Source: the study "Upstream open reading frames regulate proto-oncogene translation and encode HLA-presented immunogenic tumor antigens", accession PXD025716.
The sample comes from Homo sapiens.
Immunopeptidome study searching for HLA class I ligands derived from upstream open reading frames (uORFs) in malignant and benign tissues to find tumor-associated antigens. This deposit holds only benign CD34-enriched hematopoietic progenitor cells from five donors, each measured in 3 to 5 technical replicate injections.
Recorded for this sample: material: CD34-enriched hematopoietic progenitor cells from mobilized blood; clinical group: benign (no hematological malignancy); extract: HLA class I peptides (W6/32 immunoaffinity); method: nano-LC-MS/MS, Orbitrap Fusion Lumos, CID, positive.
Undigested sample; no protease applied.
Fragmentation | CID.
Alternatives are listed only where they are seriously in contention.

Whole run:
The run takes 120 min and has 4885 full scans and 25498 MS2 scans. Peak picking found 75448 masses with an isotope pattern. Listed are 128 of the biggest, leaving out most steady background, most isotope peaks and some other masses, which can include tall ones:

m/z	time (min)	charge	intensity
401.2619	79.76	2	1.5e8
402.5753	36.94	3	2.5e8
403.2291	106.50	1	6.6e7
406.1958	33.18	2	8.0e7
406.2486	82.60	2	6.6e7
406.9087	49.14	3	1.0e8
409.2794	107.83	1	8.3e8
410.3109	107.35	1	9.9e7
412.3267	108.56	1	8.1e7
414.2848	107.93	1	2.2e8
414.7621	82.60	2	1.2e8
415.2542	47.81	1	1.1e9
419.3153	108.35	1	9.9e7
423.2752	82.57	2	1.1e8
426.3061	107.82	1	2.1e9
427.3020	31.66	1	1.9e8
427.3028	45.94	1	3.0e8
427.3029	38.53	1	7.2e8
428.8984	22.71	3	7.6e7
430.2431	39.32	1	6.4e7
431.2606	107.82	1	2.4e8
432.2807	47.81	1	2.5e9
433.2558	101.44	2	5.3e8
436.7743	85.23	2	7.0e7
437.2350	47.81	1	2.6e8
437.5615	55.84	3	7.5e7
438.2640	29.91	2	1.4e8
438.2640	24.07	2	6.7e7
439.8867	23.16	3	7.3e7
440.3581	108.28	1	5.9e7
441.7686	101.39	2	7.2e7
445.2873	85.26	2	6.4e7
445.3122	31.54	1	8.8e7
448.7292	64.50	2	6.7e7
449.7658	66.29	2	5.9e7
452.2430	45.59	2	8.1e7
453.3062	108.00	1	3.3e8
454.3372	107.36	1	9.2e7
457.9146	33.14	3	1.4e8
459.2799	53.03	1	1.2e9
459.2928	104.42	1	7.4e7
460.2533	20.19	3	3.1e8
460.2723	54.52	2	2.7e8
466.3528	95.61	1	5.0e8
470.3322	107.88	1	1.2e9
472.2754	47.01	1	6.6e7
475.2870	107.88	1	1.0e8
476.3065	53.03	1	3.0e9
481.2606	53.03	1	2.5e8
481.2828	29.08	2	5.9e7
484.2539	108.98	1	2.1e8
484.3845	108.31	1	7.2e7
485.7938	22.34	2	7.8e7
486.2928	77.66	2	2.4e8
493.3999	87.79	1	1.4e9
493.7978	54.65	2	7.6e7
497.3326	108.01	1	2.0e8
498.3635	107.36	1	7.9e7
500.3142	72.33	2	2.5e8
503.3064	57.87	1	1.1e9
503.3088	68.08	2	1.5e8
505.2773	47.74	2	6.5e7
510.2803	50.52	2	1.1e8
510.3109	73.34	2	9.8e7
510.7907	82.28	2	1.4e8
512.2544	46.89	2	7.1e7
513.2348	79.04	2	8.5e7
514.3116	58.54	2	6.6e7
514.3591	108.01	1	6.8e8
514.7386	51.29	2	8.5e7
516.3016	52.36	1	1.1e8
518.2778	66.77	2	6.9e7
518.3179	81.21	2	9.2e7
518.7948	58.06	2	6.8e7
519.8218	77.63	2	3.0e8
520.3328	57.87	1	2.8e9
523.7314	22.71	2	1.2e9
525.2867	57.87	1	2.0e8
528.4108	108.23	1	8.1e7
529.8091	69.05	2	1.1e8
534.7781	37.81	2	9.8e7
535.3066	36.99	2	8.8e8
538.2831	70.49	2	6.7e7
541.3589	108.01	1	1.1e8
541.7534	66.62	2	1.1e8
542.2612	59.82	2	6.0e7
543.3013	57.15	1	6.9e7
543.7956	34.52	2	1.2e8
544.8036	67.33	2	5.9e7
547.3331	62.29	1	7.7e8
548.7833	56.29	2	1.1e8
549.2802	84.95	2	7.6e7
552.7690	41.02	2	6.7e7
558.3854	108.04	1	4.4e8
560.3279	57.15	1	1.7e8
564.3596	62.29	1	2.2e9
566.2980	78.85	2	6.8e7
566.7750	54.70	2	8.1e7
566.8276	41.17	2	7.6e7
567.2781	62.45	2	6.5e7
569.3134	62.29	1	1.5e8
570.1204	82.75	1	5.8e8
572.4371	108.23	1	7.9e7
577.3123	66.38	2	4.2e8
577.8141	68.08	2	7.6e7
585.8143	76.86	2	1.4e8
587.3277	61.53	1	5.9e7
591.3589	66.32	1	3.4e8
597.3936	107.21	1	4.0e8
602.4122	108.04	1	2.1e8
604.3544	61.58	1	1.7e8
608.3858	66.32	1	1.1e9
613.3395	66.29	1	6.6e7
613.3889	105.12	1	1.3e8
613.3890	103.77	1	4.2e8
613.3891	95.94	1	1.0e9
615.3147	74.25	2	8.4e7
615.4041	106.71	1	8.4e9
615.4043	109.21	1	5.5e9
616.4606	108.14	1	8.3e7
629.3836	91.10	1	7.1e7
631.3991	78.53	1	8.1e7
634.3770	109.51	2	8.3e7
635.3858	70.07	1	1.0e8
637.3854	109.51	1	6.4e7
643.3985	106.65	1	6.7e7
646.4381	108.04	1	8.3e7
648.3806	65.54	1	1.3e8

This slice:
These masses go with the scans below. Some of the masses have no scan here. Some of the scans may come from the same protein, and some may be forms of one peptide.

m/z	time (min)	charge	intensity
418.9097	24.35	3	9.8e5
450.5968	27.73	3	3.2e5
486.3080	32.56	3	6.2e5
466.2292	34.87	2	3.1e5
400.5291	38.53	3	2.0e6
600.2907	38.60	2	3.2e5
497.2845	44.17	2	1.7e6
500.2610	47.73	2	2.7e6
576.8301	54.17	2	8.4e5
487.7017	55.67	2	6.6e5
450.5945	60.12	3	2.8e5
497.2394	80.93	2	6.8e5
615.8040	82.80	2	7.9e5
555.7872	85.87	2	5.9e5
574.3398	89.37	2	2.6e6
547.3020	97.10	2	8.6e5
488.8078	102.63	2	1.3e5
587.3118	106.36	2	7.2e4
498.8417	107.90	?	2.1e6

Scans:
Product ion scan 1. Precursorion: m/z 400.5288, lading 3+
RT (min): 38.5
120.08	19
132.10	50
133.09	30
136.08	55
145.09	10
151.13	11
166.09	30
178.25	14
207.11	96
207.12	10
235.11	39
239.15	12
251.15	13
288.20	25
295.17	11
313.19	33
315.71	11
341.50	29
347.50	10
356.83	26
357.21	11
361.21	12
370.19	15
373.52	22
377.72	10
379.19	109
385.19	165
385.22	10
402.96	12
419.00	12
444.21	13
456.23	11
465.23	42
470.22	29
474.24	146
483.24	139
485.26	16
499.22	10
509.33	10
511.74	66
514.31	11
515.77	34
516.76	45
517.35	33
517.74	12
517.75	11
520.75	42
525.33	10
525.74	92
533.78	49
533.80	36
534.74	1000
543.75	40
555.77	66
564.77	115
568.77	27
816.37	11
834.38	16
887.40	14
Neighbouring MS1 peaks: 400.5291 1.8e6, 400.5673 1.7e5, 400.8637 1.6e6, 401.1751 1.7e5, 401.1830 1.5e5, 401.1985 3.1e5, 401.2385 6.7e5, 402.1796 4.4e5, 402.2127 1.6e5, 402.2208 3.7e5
Peptide call: AYEHKFYEI, 0.98
Protein: Spatacsin (SPG11, Q96JI7)
Peak identities: 132.10 y1+, 483.24 y7++, 564.77 y8++, 235.11 b2+, 470.22 b7++, 534.74 b8++, 474.24 y7-H2O++, 555.77 y8-H2O++, 525.74 b8-H2O++, 207.11 a2+, 120.08 F immonium, 136.08 Y immonium

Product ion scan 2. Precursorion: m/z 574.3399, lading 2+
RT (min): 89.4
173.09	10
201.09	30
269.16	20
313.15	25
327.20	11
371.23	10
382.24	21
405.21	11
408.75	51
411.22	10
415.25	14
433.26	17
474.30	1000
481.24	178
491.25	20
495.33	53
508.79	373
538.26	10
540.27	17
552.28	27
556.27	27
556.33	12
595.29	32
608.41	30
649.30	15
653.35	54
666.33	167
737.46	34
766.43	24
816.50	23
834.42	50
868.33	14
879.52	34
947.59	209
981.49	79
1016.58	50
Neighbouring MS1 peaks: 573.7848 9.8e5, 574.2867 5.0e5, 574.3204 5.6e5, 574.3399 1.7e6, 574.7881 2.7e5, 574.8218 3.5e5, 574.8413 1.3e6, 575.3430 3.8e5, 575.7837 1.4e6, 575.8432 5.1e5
Peptide call: AEPLEIILHL, 0.99
Protein: NHP2-like protein 1 (SNU13, P55769)
Peak identities: 269.16 y2+, 382.24 y3+, 495.33 y4+, 608.41 y5+, 737.46 y6+, 947.59 y8+, 474.30 y8++, 201.09 b2+, 411.22 b4+, 540.27 b5+, 653.35 b6+, 766.43 b7+, 879.52 b8+, 1016.58 b9+, 508.79 b9++, 173.09 a2+
Further peaks fit a co-eluting peptide: LYQFNPAFF, 2+, precursor 573.78. Ions: 313.15 y2+, 405.21 b3+, 481.24 y4+, 552.28 b4+, 595.29 y5+, 666.33 b5+, 834.42 b7+, 981.49 b8+

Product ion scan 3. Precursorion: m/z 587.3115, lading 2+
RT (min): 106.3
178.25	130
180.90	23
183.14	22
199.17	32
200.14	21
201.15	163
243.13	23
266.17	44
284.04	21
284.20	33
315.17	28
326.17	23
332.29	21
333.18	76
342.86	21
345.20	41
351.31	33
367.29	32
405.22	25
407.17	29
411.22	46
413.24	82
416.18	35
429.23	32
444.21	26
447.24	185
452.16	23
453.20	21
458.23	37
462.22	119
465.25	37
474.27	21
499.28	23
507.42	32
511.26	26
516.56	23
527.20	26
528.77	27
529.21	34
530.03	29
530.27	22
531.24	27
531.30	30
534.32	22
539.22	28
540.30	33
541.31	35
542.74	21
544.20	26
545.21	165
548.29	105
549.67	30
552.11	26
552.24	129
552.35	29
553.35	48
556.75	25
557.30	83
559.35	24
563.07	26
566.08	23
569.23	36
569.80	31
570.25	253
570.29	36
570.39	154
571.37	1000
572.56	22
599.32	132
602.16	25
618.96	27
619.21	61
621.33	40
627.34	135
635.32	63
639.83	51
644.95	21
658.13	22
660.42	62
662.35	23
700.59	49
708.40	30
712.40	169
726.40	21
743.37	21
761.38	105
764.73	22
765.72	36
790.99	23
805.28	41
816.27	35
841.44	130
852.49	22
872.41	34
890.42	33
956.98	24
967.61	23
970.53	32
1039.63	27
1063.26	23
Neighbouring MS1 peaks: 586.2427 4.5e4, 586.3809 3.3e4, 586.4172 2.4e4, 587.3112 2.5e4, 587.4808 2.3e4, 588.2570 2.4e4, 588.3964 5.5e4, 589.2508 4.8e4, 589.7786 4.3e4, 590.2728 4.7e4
Peptide call: GLIEWLENTV, 0.99
Protein: DNA-dependent protein kinase catalytic subunit (PRKDC, P78527)
Peak identities: 333.18 y3+, 462.22 y4+, 761.38 y6+, 890.42 y7+, 284.20 b3+, 413.24 b4+, 599.32 b5+, 712.40 b6+, 841.44 b7+, 315.17 y3-H2O+, 444.21 y4-H2O+, 557.30 y5-H2O+, 743.37 y6-H2O+, 872.41 y7-H2O+

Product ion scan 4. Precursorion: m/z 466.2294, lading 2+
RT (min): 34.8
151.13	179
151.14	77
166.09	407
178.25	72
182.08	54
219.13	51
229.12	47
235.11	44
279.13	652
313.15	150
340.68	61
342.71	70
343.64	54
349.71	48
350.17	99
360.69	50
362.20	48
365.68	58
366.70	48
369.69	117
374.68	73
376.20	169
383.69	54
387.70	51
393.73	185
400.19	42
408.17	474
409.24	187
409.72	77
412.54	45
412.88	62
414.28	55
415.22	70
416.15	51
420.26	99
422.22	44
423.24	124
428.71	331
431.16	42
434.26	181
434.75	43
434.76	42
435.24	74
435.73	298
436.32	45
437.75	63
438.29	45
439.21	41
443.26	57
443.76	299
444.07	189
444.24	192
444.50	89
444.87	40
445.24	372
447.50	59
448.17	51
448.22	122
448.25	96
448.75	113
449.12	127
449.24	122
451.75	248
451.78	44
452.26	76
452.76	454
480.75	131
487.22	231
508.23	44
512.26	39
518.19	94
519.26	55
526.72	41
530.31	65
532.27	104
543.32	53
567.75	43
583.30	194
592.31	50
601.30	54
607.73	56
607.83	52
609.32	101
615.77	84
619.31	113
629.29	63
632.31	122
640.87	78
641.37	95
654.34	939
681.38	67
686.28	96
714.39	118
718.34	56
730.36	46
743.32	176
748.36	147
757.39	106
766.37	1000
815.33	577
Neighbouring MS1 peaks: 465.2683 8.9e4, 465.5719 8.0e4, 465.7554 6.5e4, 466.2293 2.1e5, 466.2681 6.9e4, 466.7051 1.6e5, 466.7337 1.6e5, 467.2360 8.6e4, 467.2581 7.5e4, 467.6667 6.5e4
Peptide call: SSKAASSFF, 0.99
Protein: Spatacsin (SPG11, Q96JI7)
Peak identities: 166.09 y1+, 313.15 y2+, 400.19 y3+, 487.22 y4+, 629.29 y6+, 757.39 y7+, 445.24 b5+, 532.27 b6+, 619.31 b7+, 766.37 b8+, 383.69 b8++, 601.30 b7-H2O+, 748.36 b8-H2O+, 374.68 b8-H2O++

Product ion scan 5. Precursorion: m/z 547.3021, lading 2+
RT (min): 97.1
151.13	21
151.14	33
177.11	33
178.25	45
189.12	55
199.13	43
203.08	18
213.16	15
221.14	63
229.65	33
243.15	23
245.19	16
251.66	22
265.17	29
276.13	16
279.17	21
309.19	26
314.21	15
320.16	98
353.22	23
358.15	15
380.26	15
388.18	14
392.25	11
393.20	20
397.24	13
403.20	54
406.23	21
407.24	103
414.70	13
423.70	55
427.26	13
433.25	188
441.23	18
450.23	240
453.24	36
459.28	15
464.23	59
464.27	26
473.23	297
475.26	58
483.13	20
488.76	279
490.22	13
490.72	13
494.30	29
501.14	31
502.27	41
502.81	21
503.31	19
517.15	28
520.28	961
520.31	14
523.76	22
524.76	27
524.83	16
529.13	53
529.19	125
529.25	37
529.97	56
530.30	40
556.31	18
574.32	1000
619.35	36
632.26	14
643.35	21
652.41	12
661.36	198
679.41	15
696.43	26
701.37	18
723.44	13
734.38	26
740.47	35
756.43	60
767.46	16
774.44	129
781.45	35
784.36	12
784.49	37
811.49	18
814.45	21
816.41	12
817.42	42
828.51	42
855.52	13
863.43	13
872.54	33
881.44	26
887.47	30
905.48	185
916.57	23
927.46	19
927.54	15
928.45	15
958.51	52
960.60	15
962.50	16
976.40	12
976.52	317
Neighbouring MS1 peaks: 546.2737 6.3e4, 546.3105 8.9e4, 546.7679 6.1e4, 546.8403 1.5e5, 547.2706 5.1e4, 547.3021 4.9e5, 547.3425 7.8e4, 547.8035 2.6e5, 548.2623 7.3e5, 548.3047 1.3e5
Peptide call: VLFDVSIMAV, 0.99
Protein: WD repeat-containing protein 18 (WDR18, Q9BV38)
Peak identities: 189.12 y2+, 320.16 y3+, 433.25 y4+, 520.28 y5+, 619.35 y6+, 734.38 y7+, 881.44 y8+, 213.16 b2+, 475.26 b4+, 574.32 b5+, 661.36 b6+, 774.44 b7+, 905.48 b8+, 976.52 b9+, 502.27 y5-H2O+, 863.43 y8-H2O+, 556.31 b5-H2O+, 643.35 b6-H2O+, 756.43 b7-H2O+, 887.47 b8-H2O+, 958.51 b9-H2O+, 203.08 internal MA, 403.20 internal SIMA

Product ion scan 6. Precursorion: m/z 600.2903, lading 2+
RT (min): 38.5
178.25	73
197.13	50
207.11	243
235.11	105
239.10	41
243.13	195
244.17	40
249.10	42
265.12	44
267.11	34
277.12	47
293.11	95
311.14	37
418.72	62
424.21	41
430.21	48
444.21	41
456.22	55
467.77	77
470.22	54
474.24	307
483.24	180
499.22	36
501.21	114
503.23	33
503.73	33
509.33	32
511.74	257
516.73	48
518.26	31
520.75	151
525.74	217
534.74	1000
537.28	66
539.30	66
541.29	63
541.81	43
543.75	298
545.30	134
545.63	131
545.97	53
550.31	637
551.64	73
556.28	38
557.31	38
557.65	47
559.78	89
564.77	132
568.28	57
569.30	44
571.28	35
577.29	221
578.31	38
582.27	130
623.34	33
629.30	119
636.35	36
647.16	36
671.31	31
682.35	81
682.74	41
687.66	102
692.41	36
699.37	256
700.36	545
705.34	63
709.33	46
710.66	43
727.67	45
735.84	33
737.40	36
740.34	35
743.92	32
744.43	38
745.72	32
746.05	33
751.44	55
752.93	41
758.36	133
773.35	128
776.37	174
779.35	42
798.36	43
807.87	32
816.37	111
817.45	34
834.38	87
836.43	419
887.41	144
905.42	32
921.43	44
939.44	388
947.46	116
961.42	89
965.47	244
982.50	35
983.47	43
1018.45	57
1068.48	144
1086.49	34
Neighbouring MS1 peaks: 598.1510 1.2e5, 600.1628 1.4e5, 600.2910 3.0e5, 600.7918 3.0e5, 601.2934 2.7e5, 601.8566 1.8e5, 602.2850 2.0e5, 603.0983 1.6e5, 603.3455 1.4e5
The same neutral mass as scan 1, in a different charge state and at about the same time. Recurring here: that scan's b2+, b7++, b8++, y7++ and y8++.
Peptide call: AYEHKFYEI, 0.99
Protein: Spatacsin (SPG11, Q96JI7)
Peak identities: 424.21 y3+, 571.28 y4+, 699.37 y5+, 836.43 y6+, 418.72 y6++, 965.47 y7+, 483.24 y7++, 564.77 y8++, 235.11 b2+, 501.21 b4+, 629.30 b5+, 776.37 b6+, 939.44 b7+, 470.22 b7++, 1068.48 b8+, 534.74 b8++, 243.13 y2-H2O+, 682.35 y5-NH3+, 947.46 y7-H2O+, 474.24 y7-H2O++, 758.36 b6-H2O+, 921.43 b7-H2O+, 525.74 b8-H2O++, 207.11 a2+, 249.10 internal EH-H2O, 265.12 internal YE-CO, 267.11 internal EH, 293.11 internal YE, 311.14 internal FY, 568.28 internal KFYE

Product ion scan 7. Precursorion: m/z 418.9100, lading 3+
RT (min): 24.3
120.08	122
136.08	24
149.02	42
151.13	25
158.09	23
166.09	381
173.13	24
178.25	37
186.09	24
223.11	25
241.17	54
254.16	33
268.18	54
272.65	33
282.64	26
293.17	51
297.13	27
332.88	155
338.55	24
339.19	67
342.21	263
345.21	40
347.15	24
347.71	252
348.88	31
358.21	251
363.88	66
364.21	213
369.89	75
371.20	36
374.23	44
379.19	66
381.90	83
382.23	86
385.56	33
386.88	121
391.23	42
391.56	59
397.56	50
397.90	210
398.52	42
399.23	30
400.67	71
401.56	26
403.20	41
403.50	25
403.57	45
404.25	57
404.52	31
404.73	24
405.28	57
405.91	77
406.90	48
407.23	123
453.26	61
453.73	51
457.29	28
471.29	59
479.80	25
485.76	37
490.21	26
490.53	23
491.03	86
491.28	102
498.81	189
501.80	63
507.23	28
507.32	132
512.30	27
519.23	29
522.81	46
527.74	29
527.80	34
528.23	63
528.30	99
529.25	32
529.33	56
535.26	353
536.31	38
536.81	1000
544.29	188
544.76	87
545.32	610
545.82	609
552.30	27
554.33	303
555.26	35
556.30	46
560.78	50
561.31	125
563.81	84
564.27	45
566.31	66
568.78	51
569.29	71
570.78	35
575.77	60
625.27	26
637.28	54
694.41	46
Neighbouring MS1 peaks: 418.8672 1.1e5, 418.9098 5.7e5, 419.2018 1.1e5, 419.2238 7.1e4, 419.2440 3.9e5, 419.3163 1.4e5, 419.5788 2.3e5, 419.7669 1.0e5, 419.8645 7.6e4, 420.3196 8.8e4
Peptide call: KRFEKRLMF, 0.99
Protein: FAST kinase domain-containing protein 2, mitochondrial (FASTKD2, Q9NYY8)
Peak identities: 166.09 y1+, 297.13 y2+, 566.31 y4+, 694.41 y5+, 347.71 y5++, 485.76 y7++, 563.81 y8++, 561.31 b4+, 345.21 b5++, 479.80 b7++, 545.32 b8++, 339.19 y5-NH3++, 268.18 b2-NH3+, 544.29 b4-NH3+, 272.65 b4-NH3++, 471.29 b7-NH3++, 536.81 b8-NH3++, 529.33 internal KRLM, 120.08 F immonium

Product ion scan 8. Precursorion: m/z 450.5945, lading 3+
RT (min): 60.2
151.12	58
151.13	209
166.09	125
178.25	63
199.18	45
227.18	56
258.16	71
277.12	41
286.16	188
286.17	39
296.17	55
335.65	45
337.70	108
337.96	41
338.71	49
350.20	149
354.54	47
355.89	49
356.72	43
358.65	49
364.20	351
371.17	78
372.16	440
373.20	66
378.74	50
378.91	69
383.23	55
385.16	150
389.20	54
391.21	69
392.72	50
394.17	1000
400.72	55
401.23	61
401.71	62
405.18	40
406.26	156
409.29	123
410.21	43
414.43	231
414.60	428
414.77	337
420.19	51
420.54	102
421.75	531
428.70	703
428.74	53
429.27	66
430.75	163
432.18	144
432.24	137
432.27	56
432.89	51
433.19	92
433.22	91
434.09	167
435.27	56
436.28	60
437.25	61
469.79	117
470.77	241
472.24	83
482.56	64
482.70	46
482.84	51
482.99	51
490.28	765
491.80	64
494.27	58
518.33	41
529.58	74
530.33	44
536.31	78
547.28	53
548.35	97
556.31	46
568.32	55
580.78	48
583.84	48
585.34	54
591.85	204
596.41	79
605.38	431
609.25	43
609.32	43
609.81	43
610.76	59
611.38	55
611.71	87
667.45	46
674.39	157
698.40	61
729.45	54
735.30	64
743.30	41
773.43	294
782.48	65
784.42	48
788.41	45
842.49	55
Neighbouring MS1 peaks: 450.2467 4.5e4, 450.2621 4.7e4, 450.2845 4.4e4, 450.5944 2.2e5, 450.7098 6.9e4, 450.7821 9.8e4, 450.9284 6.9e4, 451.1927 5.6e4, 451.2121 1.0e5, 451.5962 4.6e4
Peptide call: RYAVPSAGLRLF, 0.99
Protein: DNA-dependent protein kinase catalytic subunit (PRKDC, P78527)
Peak identities: 166.09 y1+, 435.27 y3+, 548.35 y4+, 605.38 y5+, 338.71 y6++, 430.75 y8++, 391.21 b3+, 490.28 b4+, 373.20 b7++, 401.71 b8++, 536.31 b10++, 842.49 y8-H2O+, 421.75 y8-H2O++, 364.20 b7-H2O++, 583.84 b11-H2O++

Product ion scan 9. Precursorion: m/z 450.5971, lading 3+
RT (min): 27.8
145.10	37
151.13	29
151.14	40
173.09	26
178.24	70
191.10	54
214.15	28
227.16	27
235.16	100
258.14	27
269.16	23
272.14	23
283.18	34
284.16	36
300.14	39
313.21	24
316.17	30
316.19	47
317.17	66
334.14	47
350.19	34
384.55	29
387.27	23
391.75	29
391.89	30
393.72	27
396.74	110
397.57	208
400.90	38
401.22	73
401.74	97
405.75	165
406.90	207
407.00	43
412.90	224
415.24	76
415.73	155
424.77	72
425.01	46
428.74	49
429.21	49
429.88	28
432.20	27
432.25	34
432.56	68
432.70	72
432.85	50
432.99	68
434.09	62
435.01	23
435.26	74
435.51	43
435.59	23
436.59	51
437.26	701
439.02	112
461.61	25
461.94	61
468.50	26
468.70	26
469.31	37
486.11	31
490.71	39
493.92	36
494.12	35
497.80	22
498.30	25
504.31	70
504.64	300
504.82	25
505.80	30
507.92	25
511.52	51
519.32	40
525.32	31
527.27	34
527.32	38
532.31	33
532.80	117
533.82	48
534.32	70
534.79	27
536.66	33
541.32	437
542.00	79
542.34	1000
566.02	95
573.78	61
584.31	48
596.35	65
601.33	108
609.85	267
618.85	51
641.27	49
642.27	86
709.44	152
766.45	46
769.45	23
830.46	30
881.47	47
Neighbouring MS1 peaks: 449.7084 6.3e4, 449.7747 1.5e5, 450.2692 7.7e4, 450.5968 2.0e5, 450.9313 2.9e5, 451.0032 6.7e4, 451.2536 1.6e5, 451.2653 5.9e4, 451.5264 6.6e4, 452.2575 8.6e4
Peptide call: RRRDLIEAAHL, 0.98
Protein: Zinc finger and BTB domain-containing protein 11 (ZBTB11, O95625)
Peak identities: 269.16 y2+, 766.45 y7+, 881.47 y8+, 313.21 b2+, 469.31 b3+, 235.16 b3++, 505.80 b8++, 541.32 b9++, 609.85 b10++, 284.16 b4-NH3++, 532.31 b9-H2O++, 532.80 b9-NH3++, 601.33 b10-NH3++

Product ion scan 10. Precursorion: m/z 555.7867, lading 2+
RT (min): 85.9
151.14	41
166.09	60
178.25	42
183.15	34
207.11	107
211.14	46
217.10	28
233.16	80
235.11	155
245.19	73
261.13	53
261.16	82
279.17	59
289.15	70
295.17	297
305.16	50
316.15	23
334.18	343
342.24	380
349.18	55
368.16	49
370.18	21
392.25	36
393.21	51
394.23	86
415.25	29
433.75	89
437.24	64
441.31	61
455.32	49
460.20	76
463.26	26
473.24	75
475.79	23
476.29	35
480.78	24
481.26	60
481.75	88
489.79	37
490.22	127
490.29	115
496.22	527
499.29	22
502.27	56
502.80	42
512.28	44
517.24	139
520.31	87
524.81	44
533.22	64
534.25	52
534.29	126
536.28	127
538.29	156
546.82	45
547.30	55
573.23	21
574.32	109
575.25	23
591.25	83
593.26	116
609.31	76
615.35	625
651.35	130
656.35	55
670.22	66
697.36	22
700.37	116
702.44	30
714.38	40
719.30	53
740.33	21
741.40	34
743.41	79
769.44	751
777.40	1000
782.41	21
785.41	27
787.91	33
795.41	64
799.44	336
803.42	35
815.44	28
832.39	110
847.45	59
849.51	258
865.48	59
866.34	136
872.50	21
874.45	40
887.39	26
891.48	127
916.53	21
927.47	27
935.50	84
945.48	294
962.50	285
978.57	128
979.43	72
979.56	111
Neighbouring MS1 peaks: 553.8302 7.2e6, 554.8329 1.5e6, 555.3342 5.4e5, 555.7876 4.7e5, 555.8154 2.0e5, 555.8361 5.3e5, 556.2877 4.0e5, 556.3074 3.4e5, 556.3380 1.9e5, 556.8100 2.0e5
Peptide call: AYVPALQMAF, 0.99
Protein: DNA-dependent protein kinase catalytic subunit (PRKDC, P78527)
Peak identities: 166.09 y1+, 368.16 y3+, 496.22 y4+, 609.31 y5+, 777.40 y7+, 235.11 b2+, 334.18 b3+, 502.27 b5+, 615.35 b6+, 743.41 b7+, 874.45 b8+, 945.48 b9+, 927.47 b9-H2O+, 207.11 a2+
Further peaks fit a co-eluting peptide: SEVGSMGALLF, 2+, precursor 555.78. Ions: 279.17 y2+, 316.15 b3+, 392.25 y3+, 460.20 b5+, 520.31 y5+, 591.25 b6+, 651.35 y6+, 719.30 b8+, 795.41 y8+, 832.39 b9+

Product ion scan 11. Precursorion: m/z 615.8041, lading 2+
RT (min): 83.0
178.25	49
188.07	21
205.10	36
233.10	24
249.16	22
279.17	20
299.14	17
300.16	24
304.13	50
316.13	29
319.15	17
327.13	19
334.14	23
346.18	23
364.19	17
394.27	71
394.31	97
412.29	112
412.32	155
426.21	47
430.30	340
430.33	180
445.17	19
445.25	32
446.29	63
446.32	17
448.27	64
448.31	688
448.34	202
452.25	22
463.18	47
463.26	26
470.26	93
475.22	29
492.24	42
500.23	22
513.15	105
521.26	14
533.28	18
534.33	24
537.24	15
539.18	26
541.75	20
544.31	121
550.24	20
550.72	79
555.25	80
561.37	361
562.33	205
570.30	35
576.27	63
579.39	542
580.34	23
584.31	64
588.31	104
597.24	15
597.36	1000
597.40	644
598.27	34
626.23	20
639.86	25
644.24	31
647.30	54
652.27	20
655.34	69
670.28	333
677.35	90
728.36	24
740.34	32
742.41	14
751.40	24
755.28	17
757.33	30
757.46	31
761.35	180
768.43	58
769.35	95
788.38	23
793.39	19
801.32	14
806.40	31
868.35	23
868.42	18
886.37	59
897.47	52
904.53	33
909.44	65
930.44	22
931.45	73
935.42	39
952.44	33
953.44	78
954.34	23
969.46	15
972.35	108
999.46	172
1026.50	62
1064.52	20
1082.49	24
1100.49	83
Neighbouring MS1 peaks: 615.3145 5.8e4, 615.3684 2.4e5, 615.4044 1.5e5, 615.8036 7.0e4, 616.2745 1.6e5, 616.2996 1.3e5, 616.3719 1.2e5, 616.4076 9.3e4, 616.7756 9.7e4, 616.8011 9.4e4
Peptide call: AEVGLNALEEW, 0.90
Protein: DNA-dependent protein kinase catalytic subunit (PRKDC, P78527)
Peak identities: 205.10 y1+, 334.14 y2+, 463.18 y3+, 576.27 y4+, 647.30 y5+, 761.35 y6+, 931.45 y8+, 300.16 b3+, 470.26 b5+, 584.31 b6+, 655.34 b7+, 768.43 b8+, 897.47 b9+, 1026.50 b10+, 316.13 y2-H2O+, 445.17 y3-H2O+, 452.25 b5-H2O+, 751.40 b8-NH3+
Further peaks fit a co-eluting peptide: VYTVVDEM(+15.99)FL, 2+, precursor 616.30. Ions: 279.17 y2+, 364.19 b3+, 426.21 y3+, 463.26 b4+, 555.25 y4+, 562.33 b5+, 670.28 y5+, 677.35 b6+, 769.35 y6+, 806.40 b7+, 953.44 b8+, 969.46 y8+, 1100.49 b9+

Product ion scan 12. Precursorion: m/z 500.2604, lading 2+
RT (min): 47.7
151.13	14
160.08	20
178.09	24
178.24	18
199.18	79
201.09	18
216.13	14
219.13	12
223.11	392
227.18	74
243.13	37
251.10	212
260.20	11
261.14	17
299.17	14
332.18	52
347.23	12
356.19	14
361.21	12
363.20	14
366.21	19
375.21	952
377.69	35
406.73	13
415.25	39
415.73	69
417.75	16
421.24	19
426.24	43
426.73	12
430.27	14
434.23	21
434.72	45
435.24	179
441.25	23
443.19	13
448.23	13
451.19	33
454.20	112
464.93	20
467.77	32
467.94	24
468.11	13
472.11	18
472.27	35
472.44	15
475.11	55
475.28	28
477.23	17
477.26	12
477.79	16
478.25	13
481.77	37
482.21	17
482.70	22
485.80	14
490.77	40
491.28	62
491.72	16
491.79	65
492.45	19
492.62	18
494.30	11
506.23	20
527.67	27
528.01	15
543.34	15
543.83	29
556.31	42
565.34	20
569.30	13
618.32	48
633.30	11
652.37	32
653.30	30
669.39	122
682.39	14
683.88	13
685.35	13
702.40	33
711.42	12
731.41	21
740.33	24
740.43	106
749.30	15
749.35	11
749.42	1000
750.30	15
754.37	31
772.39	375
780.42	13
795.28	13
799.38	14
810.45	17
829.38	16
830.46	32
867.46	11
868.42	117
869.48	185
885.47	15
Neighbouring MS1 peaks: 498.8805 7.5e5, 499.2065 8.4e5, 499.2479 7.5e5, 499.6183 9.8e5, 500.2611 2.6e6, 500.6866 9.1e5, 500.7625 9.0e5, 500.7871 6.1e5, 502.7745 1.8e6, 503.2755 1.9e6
Peptide call: SYPSAFSKL, 0.99
Protein: Meiosis regulator and mRNA stability factor 1 (MARF1, Q9Y4F3)
Peak identities: 260.20 y2+, 347.23 y3+, 494.30 y4+, 565.34 y5+, 652.37 y6+, 749.42 y7+, 375.21 y7++, 251.10 b2+, 506.23 b5+, 653.30 b6+, 740.33 b7+, 868.42 b8+, 434.72 b8++, 731.41 y7-H2O+, 366.21 y7-H2O++, 448.23 y8-NH3++, 223.11 a2+, 216.13 internal SK, 363.20 internal FSK, 618.32 internal PSAFSK

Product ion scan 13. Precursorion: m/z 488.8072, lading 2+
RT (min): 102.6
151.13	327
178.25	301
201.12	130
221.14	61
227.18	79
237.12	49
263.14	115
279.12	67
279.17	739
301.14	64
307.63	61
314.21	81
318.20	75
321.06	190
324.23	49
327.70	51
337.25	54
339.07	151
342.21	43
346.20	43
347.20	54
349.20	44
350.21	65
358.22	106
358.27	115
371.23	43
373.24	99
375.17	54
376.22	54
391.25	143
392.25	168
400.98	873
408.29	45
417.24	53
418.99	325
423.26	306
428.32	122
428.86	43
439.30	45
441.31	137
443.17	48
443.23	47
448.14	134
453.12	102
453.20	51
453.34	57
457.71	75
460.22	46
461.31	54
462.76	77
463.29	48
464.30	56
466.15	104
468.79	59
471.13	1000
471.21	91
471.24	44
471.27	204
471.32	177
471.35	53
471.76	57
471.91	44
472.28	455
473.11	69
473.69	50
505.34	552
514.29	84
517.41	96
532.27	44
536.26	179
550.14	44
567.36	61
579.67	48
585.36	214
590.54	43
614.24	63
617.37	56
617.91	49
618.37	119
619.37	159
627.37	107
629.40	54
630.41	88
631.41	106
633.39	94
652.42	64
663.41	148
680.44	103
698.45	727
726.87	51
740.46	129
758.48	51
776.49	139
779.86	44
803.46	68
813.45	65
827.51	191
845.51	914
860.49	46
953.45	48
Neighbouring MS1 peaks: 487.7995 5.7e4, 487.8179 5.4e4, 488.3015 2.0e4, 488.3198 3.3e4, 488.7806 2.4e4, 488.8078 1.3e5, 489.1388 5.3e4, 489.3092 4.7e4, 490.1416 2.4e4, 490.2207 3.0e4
Peptide call: TVIGTLLFL, 0.99
Protein: Calcium release-activated calcium channel protein 1 (ORAI1, Q96D31)
Peak identities: 279.17 y2+, 392.25 y3+, 505.34 y4+, 663.41 y6+, 776.49 y7+, 201.12 b2+, 314.21 b3+, 371.23 b4+, 472.28 b5+, 585.36 b6+, 698.45 b7+, 845.51 b8+, 758.48 y7-H2O+, 567.36 b6-H2O+, 680.44 b7-H2O+, 827.51 b8-H2O+

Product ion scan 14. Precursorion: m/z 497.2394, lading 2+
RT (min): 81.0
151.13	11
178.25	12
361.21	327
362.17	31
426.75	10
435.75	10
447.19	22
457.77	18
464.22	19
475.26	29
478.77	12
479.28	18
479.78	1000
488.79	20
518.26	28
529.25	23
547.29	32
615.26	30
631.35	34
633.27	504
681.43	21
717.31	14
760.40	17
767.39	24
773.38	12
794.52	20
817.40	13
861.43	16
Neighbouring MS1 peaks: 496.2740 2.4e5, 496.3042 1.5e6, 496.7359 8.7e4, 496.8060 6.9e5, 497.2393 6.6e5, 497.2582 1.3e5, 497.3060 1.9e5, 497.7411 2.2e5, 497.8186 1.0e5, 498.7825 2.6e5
Peptide call: SLDMWSVGV, 0.90
Protein: Serine/threonine-protein kinase D2 (PRKD2, Q9BZL6) (or a close relative)
Peak identities: 361.21 y4+, 547.29 y5+, 447.19 b4+, 633.27 b5+, 615.26 b5-H2O+

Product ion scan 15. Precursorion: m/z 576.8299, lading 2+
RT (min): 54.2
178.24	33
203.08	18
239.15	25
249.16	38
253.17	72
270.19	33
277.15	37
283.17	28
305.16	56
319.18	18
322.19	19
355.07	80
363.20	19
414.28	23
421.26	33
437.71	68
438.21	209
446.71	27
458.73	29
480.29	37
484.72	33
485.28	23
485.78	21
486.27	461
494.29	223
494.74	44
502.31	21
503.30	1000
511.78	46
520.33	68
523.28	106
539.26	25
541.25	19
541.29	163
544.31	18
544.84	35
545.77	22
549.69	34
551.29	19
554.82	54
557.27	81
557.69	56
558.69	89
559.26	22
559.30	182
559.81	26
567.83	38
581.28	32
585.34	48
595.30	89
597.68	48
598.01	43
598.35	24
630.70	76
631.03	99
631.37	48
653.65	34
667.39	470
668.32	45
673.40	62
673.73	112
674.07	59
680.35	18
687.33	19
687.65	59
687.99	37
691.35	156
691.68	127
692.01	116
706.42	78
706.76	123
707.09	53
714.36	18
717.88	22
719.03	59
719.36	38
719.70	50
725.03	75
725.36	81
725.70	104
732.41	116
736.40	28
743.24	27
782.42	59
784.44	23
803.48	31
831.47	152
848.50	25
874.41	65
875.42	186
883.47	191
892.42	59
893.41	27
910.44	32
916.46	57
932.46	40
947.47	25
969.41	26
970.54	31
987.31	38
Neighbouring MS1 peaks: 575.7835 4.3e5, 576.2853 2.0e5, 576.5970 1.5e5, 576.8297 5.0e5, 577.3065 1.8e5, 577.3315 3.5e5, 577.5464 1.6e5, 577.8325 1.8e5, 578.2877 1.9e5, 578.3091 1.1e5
Peptide call: LRTDVFVRF, 0.99
Protein: Cyclin-L2 (CCNL2, Q96S94)
Peak identities: 322.19 y2+, 421.26 y3+, 667.39 y5+, 782.42 y6+, 883.47 y7+, 270.19 b2+, 486.27 b4+, 585.34 b5+, 732.41 b6+, 831.47 b7+, 494.29 b8++, 305.16 y2-NH3+, 551.29 y4-NH3+, 511.78 y8-NH3++, 253.17 b2-NH3+, 485.28 b8-H2O++, 485.78 b8-NH3++, 803.48 a7+, 567.83 precursor-H2O++, 502.31 internal VFVR

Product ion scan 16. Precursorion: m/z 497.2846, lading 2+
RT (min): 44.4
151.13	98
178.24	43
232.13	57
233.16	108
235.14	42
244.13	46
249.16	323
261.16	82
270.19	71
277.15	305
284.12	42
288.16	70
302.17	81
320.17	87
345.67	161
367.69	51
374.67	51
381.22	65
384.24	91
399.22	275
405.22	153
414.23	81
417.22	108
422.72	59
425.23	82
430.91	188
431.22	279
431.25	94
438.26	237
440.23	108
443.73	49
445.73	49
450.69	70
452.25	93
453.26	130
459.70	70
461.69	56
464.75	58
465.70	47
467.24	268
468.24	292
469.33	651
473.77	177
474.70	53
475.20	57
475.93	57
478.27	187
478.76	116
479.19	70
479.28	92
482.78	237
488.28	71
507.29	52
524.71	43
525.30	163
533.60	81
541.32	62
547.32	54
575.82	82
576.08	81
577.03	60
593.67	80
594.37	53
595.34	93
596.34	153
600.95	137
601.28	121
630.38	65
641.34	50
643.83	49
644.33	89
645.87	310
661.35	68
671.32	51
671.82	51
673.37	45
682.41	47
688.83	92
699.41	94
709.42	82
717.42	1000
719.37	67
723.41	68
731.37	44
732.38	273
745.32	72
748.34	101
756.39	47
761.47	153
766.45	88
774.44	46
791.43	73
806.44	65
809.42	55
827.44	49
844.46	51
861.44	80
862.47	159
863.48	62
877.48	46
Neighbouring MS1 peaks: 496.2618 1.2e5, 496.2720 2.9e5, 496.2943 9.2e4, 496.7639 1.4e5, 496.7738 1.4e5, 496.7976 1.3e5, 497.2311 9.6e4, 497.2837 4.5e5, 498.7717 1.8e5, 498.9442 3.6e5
Peptide call: YLSAKVEAL, 0.99
Protein: Immediate early response gene 2 protein (IER2, Q9BTL4)
Peak identities: 431.25 y4+, 630.38 y6+, 717.42 y7+, 277.15 b2+, 791.43 b7+, 862.47 b8+, 699.41 y7-H2O+, 844.46 b8-H2O+, 249.16 a2+, 488.28 precursor-H2O++

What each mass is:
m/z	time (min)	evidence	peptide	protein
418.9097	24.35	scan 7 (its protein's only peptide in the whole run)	KRFEKRLMF	FASTKD2 (rests on one peptide)
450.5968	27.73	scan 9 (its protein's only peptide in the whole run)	RRRDLIEAAHL	ZBTB11 (rests on one peptide)
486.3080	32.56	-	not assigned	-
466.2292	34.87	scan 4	SSKAASSFF	SPG11
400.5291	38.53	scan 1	AYEHKFYEI	SPG11
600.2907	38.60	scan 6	AYEHKFYEI	SPG11
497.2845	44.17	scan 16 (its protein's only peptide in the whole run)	YLSAKVEAL	IER2 (rests on one peptide)
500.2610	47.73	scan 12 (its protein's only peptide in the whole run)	SYPSAFSKL	MARF1 (rests on one peptide)
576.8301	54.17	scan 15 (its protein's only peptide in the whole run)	LRTDVFVRF	CCNL2 (rests on one peptide)
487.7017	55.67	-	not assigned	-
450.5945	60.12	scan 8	RYAVPSAGLRLF	PRKDC
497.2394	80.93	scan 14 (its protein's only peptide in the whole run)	SLDMWSVGV	PRKD2 (or a close relative) (rests on one peptide)
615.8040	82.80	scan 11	AEVGLNALEEW	PRKDC
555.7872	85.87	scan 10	AYVPALQMAF	PRKDC
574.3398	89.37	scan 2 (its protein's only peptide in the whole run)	AEPLEIILHL	SNU13 (rests on one peptide)
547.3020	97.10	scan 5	VLFDVSIMAV	WDR18
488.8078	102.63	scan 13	TVIGTLLFL	ORAI1
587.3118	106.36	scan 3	GLIEWLENTV	PRKDC
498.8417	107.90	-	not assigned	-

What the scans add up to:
- Scans 1, 4 and 6: 2 peptides of Spatacsin (SPG11, Q96JI7). These scans cover residues 1744-1752 and 2415-2423 of its 2443 residues.
- Scans 3, 8, 10 and 11: 4 peptides of DNA-dependent protein kinase catalytic subunit (PRKDC, P78527). These scans cover residues 264-275, 747-756, 766-776 and 3801-3810 of its 4128 residues.